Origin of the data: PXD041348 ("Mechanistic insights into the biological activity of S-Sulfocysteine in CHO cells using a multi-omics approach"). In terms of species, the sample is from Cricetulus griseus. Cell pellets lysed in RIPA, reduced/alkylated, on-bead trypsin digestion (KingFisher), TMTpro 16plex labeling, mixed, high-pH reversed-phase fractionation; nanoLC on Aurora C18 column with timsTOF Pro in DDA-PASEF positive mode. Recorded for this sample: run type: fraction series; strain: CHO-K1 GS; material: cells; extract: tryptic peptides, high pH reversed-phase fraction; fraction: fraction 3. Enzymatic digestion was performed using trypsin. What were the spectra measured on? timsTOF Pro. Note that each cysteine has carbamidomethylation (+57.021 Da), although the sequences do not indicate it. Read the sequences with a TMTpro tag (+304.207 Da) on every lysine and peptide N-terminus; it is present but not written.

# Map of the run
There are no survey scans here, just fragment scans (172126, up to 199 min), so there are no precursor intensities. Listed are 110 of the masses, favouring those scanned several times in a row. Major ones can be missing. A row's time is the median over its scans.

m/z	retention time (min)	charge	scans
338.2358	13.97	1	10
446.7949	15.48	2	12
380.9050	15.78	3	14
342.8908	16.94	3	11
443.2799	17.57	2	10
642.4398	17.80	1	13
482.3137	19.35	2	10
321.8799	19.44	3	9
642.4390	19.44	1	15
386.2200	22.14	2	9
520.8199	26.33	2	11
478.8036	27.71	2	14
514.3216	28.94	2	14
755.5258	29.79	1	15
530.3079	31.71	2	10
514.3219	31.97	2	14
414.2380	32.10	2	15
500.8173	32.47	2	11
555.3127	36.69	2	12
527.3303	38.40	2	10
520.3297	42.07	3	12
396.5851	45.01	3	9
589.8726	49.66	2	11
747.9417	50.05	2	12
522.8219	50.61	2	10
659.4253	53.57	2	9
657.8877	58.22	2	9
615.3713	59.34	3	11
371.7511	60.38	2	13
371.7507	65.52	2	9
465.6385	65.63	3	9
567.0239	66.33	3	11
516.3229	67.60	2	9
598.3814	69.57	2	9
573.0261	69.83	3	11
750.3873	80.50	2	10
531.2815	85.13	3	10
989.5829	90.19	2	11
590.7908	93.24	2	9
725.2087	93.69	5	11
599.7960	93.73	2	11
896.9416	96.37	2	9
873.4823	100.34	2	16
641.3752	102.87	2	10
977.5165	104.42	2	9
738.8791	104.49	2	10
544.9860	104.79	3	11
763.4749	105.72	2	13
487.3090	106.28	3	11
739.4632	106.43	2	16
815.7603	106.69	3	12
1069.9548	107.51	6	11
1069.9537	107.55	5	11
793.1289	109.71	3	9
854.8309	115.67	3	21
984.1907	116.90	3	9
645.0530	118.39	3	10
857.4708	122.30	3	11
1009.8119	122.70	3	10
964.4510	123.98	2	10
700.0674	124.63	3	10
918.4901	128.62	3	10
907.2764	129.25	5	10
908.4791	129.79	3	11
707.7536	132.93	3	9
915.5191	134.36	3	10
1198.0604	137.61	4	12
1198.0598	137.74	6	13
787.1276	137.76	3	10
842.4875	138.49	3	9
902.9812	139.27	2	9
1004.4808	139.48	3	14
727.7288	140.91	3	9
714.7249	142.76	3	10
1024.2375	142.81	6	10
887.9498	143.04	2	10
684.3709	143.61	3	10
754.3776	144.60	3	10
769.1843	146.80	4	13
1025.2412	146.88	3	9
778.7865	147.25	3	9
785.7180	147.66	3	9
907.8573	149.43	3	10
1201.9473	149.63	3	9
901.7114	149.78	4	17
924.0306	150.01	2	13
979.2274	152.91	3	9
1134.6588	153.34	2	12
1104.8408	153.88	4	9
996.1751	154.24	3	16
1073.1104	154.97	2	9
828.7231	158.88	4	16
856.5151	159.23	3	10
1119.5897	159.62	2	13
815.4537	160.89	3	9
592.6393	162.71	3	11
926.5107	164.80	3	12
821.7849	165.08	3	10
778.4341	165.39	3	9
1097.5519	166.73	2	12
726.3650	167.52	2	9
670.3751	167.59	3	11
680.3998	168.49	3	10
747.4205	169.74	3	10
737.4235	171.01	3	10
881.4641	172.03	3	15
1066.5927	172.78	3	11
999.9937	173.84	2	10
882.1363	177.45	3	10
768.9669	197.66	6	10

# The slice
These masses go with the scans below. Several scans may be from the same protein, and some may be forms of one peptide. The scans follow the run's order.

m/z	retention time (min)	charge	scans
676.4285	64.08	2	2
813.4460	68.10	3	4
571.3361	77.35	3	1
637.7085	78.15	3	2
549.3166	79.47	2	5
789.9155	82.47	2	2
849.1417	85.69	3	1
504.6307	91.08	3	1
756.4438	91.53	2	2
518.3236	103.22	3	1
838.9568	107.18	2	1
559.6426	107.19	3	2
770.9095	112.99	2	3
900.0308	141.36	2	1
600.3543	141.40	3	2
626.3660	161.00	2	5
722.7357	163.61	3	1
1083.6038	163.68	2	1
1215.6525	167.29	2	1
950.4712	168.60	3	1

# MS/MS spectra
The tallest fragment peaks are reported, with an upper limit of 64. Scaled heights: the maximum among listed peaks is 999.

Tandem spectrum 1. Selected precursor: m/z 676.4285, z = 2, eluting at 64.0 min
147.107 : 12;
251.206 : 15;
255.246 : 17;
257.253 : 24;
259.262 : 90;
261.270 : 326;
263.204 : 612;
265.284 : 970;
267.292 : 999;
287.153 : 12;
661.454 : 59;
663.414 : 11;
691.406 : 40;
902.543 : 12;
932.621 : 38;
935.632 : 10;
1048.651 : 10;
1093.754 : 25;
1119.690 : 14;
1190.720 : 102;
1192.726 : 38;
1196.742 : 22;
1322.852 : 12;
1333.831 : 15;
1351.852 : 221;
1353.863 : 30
Interpretation: none found

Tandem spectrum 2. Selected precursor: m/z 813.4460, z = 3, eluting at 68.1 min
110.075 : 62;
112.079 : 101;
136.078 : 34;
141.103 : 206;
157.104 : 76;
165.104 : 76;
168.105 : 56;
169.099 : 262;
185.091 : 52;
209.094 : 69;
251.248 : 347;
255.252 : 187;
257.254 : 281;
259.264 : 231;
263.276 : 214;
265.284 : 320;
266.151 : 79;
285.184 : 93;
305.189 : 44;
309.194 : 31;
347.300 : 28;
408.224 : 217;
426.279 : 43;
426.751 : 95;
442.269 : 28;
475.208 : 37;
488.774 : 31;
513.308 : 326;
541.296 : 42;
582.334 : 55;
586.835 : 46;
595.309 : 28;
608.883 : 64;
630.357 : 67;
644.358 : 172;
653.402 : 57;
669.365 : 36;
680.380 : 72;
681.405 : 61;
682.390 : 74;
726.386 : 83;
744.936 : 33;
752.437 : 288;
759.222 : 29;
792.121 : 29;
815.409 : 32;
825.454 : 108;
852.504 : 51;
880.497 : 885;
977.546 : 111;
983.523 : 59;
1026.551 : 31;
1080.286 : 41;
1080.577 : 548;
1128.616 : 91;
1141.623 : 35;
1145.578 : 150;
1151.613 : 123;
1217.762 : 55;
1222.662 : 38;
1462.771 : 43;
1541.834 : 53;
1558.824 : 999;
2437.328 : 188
Interpretation: HAPAAQPPAAAAPSAVGSPAAAPR (0.99)
Peak assignments: internal-PS (185.091) | internal-PPA (266.151) | internal-PPAAA (408.224) | b1 (442.269) | b2 (513.308) | y6 (582.334) | b11 2+ (644.358) | a4 (653.402) | y7 (669.365) | b4 (681.405) | y8 (726.386) | b5 (752.437) | y9 (825.454) | a6 (852.504) | b6 (880.497) | b7 (977.546) | y11 (983.523) | y12 (1080.577) | b9-NH3 (1128.616) | y13 (1151.613) | y18 (1558.824)

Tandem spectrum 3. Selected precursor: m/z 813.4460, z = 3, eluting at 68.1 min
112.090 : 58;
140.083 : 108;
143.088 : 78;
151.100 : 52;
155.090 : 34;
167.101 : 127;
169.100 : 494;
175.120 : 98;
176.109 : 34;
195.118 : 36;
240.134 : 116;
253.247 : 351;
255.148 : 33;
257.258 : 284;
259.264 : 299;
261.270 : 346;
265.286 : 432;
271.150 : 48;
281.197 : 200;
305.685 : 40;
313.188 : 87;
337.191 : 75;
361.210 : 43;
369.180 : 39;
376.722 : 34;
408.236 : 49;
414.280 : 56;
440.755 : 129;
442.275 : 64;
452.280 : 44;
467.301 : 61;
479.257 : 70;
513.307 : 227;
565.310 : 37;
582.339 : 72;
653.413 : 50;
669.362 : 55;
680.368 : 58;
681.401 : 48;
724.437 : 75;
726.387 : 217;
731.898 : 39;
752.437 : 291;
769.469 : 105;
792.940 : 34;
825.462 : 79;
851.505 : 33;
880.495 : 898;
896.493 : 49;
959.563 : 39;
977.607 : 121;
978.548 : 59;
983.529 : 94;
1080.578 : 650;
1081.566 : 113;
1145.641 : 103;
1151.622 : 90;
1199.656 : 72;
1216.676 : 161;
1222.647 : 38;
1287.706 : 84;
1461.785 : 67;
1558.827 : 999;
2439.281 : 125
The same precursor as scan 2 and at about the same time. Shared peaks include scan 2's y6, y7, y8, y9, y11, y12, y13 and y18.
Interpretation: HAPAAQPPAAAAPSAVGSPAAAPR (0.99)
Peak assignments: y1 (175.120) | internal-APA (240.134) | y2-NH3 (255.148) | b3 2+ (305.685) | b5 2+ (376.722) | a1 (414.280) | b6 2+ (440.755) | b1 (442.275) | b2 (513.307) | y6-NH3 (565.310) | y6 (582.339) | y7 (669.362) | b4 (681.401) | a5 (724.437) | y8 (726.387) | b5 (752.437) | y9 (825.462) | b6 (880.495) | y10 (896.493) | y11 (983.529) | y12 (1080.578) | b9 (1145.641) | y13 (1151.622) | b10-NH3 (1199.656) | b10 (1216.676) | y14 (1222.647) | b11 (1287.706) | y17 (1461.785) | y18 (1558.827)

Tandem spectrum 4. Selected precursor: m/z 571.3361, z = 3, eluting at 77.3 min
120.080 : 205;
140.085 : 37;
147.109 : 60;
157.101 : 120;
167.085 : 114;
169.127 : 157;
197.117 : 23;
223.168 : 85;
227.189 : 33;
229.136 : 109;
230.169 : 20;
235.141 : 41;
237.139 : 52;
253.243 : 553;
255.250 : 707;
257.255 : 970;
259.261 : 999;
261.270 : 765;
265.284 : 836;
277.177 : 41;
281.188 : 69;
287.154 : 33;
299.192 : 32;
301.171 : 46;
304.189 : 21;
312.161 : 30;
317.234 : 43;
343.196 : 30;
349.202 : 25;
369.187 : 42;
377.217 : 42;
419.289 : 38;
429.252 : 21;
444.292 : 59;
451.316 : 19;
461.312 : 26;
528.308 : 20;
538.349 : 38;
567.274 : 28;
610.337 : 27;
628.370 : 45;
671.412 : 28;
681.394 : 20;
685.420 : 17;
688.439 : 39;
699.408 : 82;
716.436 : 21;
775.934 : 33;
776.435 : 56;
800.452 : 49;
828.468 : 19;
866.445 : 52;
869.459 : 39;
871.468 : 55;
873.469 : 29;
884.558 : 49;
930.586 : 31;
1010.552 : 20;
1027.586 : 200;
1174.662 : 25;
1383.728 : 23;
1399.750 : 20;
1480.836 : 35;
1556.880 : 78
Interpretation: RPSAPVDFSK (0.90)
Peak assignments: immonium F (120.080) | y1 (451.316) | b1 (461.312) | y2 (538.349) | b3-NH3 (628.370) | y3 (685.420) | a4 (688.439) | b4-NH3 (699.408) | b4 (716.436) | y4 (800.452) | b7-NH3 (1010.552) | b7 (1027.586) | b8 (1174.662)

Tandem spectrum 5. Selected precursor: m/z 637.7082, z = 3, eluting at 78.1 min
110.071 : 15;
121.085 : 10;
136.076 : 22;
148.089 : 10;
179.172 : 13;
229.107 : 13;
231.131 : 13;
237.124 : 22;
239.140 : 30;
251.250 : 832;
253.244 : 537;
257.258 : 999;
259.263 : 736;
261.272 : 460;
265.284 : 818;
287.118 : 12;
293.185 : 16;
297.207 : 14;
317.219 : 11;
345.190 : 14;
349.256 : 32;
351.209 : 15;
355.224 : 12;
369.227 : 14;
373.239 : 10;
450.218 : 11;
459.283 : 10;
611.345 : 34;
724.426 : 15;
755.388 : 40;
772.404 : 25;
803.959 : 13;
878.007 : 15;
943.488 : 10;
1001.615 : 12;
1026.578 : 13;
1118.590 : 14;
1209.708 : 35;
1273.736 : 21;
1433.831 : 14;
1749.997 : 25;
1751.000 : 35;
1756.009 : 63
Interpretation: ATYDKLCK (0.90)
Peak assignments: immonium Y (136.076) | b2-H2O (459.283) | y2 (611.345) | y3 (724.426) | b4 (755.388)

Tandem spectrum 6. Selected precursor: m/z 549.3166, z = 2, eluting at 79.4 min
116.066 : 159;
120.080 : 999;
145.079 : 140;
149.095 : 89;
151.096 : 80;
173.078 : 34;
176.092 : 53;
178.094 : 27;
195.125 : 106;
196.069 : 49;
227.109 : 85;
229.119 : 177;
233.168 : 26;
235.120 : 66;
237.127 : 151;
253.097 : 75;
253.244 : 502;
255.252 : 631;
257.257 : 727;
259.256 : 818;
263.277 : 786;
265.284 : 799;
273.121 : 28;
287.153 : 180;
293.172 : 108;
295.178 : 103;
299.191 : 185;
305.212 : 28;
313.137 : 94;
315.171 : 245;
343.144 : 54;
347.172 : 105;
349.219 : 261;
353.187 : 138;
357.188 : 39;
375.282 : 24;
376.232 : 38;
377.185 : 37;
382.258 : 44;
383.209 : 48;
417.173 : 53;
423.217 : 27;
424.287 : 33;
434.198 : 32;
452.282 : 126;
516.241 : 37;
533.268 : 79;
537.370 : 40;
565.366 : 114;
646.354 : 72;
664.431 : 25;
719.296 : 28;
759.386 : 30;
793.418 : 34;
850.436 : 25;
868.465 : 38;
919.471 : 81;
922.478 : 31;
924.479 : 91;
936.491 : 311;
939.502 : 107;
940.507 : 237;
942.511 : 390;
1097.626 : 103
Interpretation: FIVGSDR (0.95)
Peak assignments: immonium F (120.080) | y2-NH3 (273.121) | cleaved tag (305.212) | y4-NH3 (417.173) | a1 (424.287) | y4 (434.198) | b1 (452.282) | y5-NH3 (516.241) | y5 (533.268) | a2 (537.370) | b2 (565.366) | y6 (646.354) | b3 (664.431) | p (1097.626)

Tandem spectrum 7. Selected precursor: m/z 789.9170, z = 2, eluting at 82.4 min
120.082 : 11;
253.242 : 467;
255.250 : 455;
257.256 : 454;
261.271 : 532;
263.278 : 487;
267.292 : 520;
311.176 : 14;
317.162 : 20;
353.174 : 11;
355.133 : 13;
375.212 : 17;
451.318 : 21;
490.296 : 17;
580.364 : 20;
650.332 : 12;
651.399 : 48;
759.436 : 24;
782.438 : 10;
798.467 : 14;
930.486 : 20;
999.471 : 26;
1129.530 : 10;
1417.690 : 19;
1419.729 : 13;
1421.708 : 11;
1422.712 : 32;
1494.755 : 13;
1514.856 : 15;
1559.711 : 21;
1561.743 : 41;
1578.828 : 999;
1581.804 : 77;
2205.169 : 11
Interpretation: GQCMFAEK (0.90)
Peak assignments: immonium F (120.082) | y1 (451.318) | b2 (490.296) | y2 (580.364) | b3 (650.332) | y3 (651.399) | y4 (798.467) | b6 (999.471) | p (1578.828)

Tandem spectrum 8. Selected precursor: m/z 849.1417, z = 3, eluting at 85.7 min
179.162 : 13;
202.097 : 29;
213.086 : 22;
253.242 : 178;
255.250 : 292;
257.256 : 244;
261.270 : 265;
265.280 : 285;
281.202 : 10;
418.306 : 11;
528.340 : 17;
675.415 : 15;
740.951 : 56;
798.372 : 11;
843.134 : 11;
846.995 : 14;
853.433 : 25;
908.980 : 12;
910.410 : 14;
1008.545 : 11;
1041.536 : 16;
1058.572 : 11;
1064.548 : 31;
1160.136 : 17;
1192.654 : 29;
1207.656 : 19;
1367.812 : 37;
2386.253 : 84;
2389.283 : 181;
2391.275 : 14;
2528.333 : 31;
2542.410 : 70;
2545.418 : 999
Interpretation: LTSSCPDLPSQGDKK (0.90)
Peak assignments: b1 (418.306) | y4 2+ (528.340) | y7-H2O 2+ (675.415) | y8 2+ (740.951) | p-H2O 3+ (843.134) | y10 2+ (846.995) | b5 (853.433) | y14 2+ (1064.548) | y7 (1367.812) | p (2545.418)

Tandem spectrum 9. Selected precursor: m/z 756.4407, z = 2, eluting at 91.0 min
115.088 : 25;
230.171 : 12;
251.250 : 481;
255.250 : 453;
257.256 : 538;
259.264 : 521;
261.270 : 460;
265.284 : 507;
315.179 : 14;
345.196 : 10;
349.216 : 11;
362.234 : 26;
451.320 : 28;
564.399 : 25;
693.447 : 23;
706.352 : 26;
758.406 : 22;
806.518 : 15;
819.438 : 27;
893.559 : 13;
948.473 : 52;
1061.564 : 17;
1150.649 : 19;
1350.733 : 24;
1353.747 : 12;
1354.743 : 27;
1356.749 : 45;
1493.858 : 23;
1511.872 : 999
Interpretation: GPCSLEIK (0.90)
Peak assignments: b1 (362.234) | y1 (451.320) | y2 (564.399) | y3 (693.447) | b4 (706.352) | y4 (806.518) | b5 (819.438) | y5 (893.559) | b6 (948.473) | b7 (1061.564) | y7 (1150.649) | p (1511.872)

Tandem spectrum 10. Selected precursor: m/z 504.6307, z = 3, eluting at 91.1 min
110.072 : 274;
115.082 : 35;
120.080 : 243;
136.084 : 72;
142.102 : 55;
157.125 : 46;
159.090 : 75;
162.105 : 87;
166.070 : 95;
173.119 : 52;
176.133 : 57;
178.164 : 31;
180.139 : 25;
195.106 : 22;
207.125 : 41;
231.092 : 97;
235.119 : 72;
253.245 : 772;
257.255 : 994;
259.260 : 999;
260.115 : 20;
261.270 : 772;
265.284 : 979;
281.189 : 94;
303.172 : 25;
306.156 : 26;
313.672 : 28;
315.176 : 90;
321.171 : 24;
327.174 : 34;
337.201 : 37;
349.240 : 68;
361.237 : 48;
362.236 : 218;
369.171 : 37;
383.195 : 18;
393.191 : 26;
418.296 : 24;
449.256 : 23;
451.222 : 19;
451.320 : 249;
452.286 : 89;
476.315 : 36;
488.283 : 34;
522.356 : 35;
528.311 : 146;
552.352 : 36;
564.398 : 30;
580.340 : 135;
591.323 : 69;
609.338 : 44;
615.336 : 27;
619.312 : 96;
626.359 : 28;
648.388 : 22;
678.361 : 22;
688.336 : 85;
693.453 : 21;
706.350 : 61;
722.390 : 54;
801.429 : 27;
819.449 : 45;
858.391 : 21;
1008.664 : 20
The same neutral mass as scan 9, at another charge and at about the same time. Shared peaks include that scan's b1, b4, b5, y1, y2 and y3.
Interpretation: GPCSLEIK (0.90)
Peak assignments: b1 (362.236) | y1 (451.320) | y2 (564.398) | a3 (591.323) | b3 (619.312) | a4 (678.361) | b4-H2O (688.336) | y3 (693.453) | b4 (706.350) | b5-H2O (801.429) | b5 (819.449)

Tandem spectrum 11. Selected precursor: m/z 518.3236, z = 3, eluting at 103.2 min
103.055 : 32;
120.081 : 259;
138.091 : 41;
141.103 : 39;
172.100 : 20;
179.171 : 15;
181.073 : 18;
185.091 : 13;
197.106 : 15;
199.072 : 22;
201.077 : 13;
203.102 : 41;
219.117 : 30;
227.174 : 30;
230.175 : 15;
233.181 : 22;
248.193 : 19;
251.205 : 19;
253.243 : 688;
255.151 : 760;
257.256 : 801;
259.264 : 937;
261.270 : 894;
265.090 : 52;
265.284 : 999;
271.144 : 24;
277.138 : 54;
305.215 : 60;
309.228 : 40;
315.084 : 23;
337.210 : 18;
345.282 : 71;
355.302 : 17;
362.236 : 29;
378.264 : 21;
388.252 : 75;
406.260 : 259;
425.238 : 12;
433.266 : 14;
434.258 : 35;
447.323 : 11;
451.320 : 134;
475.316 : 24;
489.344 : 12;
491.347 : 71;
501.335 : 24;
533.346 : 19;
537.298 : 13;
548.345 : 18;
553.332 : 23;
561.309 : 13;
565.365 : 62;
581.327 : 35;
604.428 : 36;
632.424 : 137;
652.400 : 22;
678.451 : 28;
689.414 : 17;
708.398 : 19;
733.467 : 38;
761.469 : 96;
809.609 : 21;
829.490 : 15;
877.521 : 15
Interpretation: TLIENLNK (0.90)
Peak assignments: cleaved tag (305.215) | a1 (378.264) | b1 (406.260) | y1 (451.320) | a2 (491.347) | b2-H2O (501.335) | y2-NH3 (548.345) | y2 (565.365) | a3 (604.428) | b3 (632.424) | y3 (678.451) | b4 (761.469)

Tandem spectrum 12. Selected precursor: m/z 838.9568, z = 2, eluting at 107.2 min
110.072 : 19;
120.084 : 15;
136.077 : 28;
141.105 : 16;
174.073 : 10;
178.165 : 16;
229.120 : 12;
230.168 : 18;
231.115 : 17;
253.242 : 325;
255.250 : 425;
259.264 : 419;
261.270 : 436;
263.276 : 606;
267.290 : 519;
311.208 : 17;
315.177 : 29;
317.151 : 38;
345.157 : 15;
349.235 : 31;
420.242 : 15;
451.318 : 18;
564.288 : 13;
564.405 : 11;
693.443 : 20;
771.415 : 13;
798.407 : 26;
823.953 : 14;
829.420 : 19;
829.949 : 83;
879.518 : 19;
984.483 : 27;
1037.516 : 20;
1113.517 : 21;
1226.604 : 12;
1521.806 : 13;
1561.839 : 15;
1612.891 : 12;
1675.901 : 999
Interpretation: DGSYAWEIK (0.90)
Peak assignments: immonium Y (136.077) | b1 (420.242) | y1 (451.318) | b3 (564.288) | y2 (564.405) | y3 (693.443) | b5 (798.407) | p-H2O 2+ (829.949) | y4 (879.518) | b6 (984.483) | b7 (1113.517) | b8 (1226.604)

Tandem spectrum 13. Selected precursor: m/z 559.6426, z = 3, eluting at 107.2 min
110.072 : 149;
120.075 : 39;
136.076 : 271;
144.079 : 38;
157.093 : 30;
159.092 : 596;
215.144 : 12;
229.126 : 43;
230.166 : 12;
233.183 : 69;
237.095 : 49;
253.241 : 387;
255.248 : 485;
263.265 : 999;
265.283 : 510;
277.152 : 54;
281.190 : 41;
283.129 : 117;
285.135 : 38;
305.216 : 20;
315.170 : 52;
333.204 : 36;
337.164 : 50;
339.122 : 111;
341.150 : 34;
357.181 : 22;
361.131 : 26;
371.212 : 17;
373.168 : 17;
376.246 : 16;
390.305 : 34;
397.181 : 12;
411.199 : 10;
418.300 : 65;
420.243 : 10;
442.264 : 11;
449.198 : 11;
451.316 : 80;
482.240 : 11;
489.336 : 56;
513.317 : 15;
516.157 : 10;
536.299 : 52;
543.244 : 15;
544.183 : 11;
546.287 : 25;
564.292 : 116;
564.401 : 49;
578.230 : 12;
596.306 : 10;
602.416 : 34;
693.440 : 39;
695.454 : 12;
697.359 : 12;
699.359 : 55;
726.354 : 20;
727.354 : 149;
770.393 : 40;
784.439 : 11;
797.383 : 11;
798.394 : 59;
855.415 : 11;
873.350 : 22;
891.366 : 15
Same neutral mass as scan 12, in a different charge state and at about the same time. Recurring here: scan 12's b1, b3, b5, y1, y2 and y3.
Interpretation: DGSYAWEIK (0.99)
Peak assignments: immonium Y (136.076) | immonium W (159.092) | b1 (420.243) | y1 (451.316) | a3 (536.299) | b3-H2O (546.287) | b3 (564.292) | y2 (564.401) | y3 (693.440) | a4 (699.359) | b4 (727.354) | a5 (770.393) | b5 (798.394)

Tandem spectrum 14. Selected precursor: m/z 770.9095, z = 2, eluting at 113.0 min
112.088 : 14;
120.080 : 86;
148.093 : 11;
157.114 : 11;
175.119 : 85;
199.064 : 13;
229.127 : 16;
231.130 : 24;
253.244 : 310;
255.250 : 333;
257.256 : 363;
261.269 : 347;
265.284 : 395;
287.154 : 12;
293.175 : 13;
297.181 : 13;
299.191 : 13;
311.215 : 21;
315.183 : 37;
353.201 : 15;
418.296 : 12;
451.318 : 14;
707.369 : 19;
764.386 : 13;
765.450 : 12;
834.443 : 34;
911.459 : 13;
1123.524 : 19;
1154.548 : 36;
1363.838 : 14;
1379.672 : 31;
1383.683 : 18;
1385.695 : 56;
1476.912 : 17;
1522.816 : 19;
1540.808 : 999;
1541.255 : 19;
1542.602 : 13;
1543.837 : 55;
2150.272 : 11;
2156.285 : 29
Interpretation: LCEGFNEVLR (0.90)
Peak assignments: immonium R-NH3 (112.088) | immonium F (120.080) | y1 (175.119) | b1 (418.296) | b3 (707.369) | b4 (764.386) | y7 (834.443) | b5 (911.459) | y9 (1123.524) | b7 (1154.548) | p (1540.808)

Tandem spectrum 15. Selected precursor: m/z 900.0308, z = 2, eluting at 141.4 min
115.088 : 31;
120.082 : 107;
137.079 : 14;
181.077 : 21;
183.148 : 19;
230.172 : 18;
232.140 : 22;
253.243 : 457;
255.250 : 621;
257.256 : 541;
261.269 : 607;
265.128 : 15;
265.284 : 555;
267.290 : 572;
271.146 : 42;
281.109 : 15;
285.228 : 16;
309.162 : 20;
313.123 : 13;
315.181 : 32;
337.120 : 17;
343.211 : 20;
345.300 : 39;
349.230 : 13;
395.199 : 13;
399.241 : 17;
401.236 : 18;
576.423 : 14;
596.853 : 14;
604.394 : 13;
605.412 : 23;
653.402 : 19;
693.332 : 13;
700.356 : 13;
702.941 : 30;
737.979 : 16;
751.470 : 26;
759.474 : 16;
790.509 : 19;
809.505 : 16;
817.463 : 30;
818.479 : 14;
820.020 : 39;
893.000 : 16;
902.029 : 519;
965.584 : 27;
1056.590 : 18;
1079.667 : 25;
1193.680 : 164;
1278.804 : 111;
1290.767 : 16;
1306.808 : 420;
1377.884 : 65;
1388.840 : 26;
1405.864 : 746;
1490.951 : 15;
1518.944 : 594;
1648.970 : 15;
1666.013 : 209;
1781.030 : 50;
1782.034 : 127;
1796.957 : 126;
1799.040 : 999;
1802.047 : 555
Interpretation: DKLNNLVLFD (0.95)
Peak assignments: immonium F (120.082) | y2 (281.109) | b8-NH3 2+ (751.470) | b4 (1079.667) | b7-NH3 (1388.840) | b7 (1405.864) | a8 (1490.951) | b8 (1518.944) | b9 (1666.013) | p (1799.040)

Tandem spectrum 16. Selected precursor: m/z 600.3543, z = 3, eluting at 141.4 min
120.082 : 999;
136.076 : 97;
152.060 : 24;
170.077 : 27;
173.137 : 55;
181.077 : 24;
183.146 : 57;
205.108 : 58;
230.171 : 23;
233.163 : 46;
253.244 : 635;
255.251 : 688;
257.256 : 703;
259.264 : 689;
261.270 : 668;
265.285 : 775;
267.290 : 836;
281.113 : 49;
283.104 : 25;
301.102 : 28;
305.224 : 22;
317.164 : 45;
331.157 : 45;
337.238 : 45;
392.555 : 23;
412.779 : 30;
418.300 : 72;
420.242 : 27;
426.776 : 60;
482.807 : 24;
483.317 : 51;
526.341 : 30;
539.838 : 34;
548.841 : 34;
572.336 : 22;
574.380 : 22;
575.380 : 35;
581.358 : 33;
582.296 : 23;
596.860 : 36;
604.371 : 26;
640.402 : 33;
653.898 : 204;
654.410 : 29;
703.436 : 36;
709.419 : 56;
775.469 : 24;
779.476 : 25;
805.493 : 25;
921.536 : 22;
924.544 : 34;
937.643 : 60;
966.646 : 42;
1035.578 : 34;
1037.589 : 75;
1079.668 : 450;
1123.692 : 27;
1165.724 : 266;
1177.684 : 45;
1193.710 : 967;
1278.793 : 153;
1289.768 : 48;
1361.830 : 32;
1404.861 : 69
Interpretation: DKLNNLVLFD (0.99)
Peak assignments: immonium F (120.082) | y2 (281.113) | b1 (420.242) | b2 2+ (426.776) | b3 2+ (483.317) | b6 2+ (653.898) | b7 2+ (703.436) | a3 (937.643) | b4 (1079.668) | a5 (1165.724) | b5 (1193.710) | b6-NH3 (1289.768)

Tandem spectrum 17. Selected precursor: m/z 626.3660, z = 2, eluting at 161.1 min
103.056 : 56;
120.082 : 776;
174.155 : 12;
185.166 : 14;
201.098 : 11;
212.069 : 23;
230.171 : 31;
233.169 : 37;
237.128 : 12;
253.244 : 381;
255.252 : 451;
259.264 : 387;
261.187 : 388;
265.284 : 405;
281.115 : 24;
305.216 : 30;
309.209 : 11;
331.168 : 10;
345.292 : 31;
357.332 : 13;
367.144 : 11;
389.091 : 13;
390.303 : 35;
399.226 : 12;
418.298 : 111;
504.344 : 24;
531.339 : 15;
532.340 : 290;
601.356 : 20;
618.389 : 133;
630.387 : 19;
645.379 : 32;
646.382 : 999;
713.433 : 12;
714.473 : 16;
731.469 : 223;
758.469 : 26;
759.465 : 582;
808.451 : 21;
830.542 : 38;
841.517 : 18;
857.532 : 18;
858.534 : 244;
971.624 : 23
Relative to scan 16, this peptide measures about 547.32 Da lighter. Recurring here: scan 16's y2. Moved by the same mass: that scan's b4 to 532.340 (b2 here), b5 to 646.382 (b3 here).
Interpretation: LNNLVLFD (0.95)
Peak assignments: immonium F (120.082) | y2 (281.115) | cleaved tag (305.216) | a1 (390.303) | b1 (418.298) | a2 (504.344) | b2 (532.340) | a3 (618.389) | b3 (646.382) | a4 (731.469) | b4 (759.465) | a5 (830.542) | b5 (858.534) | b6 (971.624)

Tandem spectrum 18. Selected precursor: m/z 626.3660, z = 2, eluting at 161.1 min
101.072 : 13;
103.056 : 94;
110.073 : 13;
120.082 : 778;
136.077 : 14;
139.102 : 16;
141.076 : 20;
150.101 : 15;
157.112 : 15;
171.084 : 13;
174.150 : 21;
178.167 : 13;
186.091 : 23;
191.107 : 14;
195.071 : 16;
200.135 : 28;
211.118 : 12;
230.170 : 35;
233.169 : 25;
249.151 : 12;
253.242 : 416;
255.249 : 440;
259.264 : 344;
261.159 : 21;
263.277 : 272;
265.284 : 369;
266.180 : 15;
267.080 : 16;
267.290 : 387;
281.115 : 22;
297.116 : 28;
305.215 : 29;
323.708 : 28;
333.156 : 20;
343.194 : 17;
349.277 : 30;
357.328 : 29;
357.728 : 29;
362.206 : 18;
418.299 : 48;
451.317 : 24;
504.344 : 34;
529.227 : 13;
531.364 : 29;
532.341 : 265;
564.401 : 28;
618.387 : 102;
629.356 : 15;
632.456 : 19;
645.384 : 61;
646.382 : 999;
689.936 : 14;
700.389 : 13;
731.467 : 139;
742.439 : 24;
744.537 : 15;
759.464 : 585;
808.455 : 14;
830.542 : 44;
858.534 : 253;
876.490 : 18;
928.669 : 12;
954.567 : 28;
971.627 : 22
The same precursor as scan 17 and at about the same time. Shared peaks include scan 17's b1, b2, b3, b4, b5, b6 and y2.
Interpretation: LNNLVLFD (0.95)
Peak assignments: immonium F (120.082) | internal-LF (261.159) | y2 (281.115) | cleaved tag (305.215) | b1 (418.299) | a2 (504.344) | b2 (532.341) | a3 (618.387) | b3-NH3 (629.356) | b3 (646.382) | b4-NH3 (742.439) | b4 (759.464) | a5 (830.542) | b5 (858.534) | b6 (971.627)

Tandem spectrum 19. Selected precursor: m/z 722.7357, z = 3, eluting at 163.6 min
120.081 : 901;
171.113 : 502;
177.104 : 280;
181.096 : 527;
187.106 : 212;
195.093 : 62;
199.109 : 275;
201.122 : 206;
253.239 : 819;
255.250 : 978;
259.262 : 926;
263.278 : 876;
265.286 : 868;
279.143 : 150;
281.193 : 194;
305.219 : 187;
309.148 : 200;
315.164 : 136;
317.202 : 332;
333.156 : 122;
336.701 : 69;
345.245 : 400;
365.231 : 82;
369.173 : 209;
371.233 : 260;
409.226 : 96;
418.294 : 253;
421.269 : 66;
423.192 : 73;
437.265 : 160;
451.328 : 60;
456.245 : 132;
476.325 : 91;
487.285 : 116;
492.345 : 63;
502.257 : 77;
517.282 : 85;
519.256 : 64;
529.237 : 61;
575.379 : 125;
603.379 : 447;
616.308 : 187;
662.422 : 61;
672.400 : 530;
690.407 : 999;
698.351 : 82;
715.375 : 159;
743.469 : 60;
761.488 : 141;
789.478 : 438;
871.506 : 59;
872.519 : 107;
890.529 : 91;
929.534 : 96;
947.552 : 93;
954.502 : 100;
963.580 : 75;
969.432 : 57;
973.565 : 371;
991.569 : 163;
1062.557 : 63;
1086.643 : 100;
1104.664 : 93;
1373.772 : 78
Interpretation: LGQSVTTIPTVGFNVETV (0.90)
Peak assignments: immonium F (120.081) | y2-H2O (201.122) | internal-QSV (315.164) | b1 (418.294) | a3 (575.379) | b3 (603.379) | internal-PTVGFN (616.308) | b4-H2O (672.400) | b4 (690.407) | a5 (761.488) | b5 (789.478) | b6-H2O (872.519) | b6 (890.529) | a7 (963.580) | b7-H2O (973.565) | b7 (991.569) | y10 (1062.557) | b8-H2O (1086.643) | b8 (1104.664)

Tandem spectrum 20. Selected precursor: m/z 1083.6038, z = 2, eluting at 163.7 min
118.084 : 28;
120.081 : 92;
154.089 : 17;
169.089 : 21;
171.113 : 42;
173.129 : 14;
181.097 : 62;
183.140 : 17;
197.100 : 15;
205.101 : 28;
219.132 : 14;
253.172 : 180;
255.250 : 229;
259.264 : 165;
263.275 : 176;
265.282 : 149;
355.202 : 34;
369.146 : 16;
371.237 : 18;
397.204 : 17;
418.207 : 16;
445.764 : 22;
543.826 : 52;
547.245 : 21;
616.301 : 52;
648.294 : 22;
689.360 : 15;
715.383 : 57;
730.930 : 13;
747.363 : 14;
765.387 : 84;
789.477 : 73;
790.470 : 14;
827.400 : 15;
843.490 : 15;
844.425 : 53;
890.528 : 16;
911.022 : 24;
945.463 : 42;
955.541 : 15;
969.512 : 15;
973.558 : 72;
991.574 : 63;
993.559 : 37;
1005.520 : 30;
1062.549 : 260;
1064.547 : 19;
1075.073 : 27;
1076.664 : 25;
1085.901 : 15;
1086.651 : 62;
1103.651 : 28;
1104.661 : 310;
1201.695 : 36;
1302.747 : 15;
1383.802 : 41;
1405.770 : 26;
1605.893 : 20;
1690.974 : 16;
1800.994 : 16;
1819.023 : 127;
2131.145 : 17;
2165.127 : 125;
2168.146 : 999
The same neutral mass as scan 19, in a different charge state and at about the same time. The peaks in common include scan 19's b5, b6, b7, b8 and y10.
Interpretation: LGQSVTTIPTVGFNVETV (0.99)
Peak assignments: y1 (118.084) | immonium F (120.081) | y2 (219.132) | internal-VGFN (418.207) | y7-H2O (747.363) | y7 (765.387) | b5 (789.477) | b6 (890.528) | b7-H2O (973.558) | b7 (991.574) | y10 (1062.549) | p-NH3 2+ (1075.073) | a8 (1076.664) | b8-H2O (1086.651) | b8 (1104.661) | b9 (1201.695) | b10 (1302.747) | b11-H2O (1383.802) | b13 (1605.893) | b15-H2O (1800.994) | b15 (1819.023)

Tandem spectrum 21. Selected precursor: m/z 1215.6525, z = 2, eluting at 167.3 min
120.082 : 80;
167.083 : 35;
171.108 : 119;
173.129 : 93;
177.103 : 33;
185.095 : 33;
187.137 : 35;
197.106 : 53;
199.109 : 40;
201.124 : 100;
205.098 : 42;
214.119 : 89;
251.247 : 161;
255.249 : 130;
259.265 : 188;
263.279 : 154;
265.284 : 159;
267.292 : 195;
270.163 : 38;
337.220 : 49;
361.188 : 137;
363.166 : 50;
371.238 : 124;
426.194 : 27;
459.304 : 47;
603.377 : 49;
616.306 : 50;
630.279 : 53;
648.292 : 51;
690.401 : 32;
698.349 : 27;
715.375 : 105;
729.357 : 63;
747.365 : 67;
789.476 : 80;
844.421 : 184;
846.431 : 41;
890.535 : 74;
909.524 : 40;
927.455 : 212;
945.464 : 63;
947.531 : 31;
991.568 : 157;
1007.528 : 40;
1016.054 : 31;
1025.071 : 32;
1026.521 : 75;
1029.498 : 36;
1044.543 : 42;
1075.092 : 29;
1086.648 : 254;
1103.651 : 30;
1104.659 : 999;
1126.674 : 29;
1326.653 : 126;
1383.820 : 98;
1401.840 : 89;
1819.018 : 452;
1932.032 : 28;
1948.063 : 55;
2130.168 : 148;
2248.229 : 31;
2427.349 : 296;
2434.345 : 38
Compared with scan 20, this peptide measures about 264.10 Da heavier. Shared peaks include that scan's b5, b6, b7, b8 and b15. Moved by the same mass: scan 20's y7 to 1029.498 (y9 here), y10 to 1326.653 (y12 here).
Interpretation: LGQSVTTIPTVGFNVETVTY (0.90)
Peak assignments: immonium F (120.082) | internal-VT-CO (173.129) | internal-GF-CO (177.103) | internal-PT (199.109) | internal-VT (201.124) | internal-GF (205.098) | internal-NV (214.119) | internal-FNV (361.188) | b3 (603.377) | internal-PTVGFN (616.306) | b4 (690.401) | b5 (789.476) | b6 (890.535) | b7 (991.568) | y9 (1029.498) | b8-H2O (1086.648) | b8 (1104.659) | y12 (1326.653) | b11-H2O (1383.820) | b11 (1401.840) | b15 (1819.018) | b16 (1948.063) | b18-H2O (2130.168)

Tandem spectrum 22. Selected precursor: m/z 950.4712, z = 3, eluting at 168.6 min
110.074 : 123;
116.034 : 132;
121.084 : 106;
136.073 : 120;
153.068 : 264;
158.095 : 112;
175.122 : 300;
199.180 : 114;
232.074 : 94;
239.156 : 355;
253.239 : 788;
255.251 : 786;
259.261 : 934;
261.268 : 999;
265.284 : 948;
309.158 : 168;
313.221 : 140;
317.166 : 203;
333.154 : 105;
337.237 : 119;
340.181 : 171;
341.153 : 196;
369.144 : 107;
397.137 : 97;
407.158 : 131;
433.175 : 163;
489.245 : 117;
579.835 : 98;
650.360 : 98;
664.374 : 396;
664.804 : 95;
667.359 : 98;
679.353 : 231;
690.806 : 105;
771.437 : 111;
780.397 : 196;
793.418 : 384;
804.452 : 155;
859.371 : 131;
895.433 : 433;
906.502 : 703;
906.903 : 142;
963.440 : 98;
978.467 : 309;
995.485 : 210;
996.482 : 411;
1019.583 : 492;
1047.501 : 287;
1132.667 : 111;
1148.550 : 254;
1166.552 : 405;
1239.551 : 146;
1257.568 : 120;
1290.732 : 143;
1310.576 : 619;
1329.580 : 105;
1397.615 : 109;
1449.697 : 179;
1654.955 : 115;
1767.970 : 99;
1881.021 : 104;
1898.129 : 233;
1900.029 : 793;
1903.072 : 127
Interpretation: TGSETDTCTACAGTLILEFAALSR (0.99)
Peak assignments: y1-NH3 (158.095) | y1 (175.122) | y6 (664.374) | b4 (679.353) | b5 (780.397) | y7 (793.418) | b6 (895.433) | y8 (906.502) | b7-H2O (978.467) | b7 (996.482) | y9 (1019.583) | y10 (1132.667) | b9-H2O (1239.551) | b9 (1257.568) | y12 (1290.732) | b10-H2O (1310.576)

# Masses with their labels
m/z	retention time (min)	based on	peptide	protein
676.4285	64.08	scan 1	unknown	-
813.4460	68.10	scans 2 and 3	HAPAAQPPAAAAPSAVGSPAAAPR	Coiled-coil-helix-coiled-coil-helix domain-containing protein 2 (G3I2L7)
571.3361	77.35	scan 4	RPSAPVDFSK	Mesd
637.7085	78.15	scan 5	ATYDKLCK	Rps25
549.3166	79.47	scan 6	FIVGSDR	Mesd
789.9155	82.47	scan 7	GQCMFAEK	Edem3
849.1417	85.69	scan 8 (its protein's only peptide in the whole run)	LTSSCPDLPSQGDKK	Stx17 (rests on one peptide)
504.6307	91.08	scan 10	GPCSLEIK	Coiled-coil-helix-coiled-coil-helix domain-containing protein 2 (G3I2L7)
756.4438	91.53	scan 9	GPCSLEIK	Coiled-coil-helix-coiled-coil-helix domain-containing protein 2 (G3I2L7)
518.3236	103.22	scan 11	TLIENLNK	Edem3
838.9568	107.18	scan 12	DGSYAWEIK	Mesd
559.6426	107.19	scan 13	DGSYAWEIK	Mesd
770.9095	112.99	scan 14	LCEGFNEVLR	Coiled-coil-helix-coiled-coil-helix domain-containing protein 2 (G3I2L7)
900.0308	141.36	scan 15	DKLNNLVLFD	Rps25
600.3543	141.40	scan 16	DKLNNLVLFD	Rps25
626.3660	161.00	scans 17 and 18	LNNLVLFD	Rps25
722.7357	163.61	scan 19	LGQSVTTIPTVGFNVETV	Arf6
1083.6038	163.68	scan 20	LGQSVTTIPTVGFNVETV	Arf6
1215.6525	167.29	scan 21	LGQSVTTIPTVGFNVETVTY	Arf6
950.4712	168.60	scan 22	TGSETDTCTACAGTLILEFAALSR	Edem3

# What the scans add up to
- Scans 2, 3, 9, 10 and 14: 3 peptides of Coiled-coil-helix-coiled-coil-helix domain-containing protein 2 (LOC100754041, G3I2L7). These scans cover residues 28-51, 113-120 and 134-143 of its 152 residues.
- Scans 4, 6, 12 and 13: 3 peptides of LRP chaperone MESD (Mesd, G3I9P1). These scans cover residues 78-87, 142-148 and 155-163 of its 226 residues.
- Scans 5, 15, 16, 17 and 18: 3 peptides of 40S ribosomal protein S25 (Rps25, A0A061I1P3). These scans cover residues 42-51 and 53-60 of its 125 residues.
- Scans 7, 11 and 22: 3 peptides of alpha-1,2-Mannosidase (Edem3, A0A8C2LLA7). These scans cover residues 219-242, 429-436 and 713-720 of its 948 residues.
- Scans 19, 20 and 21: 2 peptides of ADP-ribosylation factor 6 (Arf6, G3IMU0). These scans cover residues 35-54 of its 175 residues.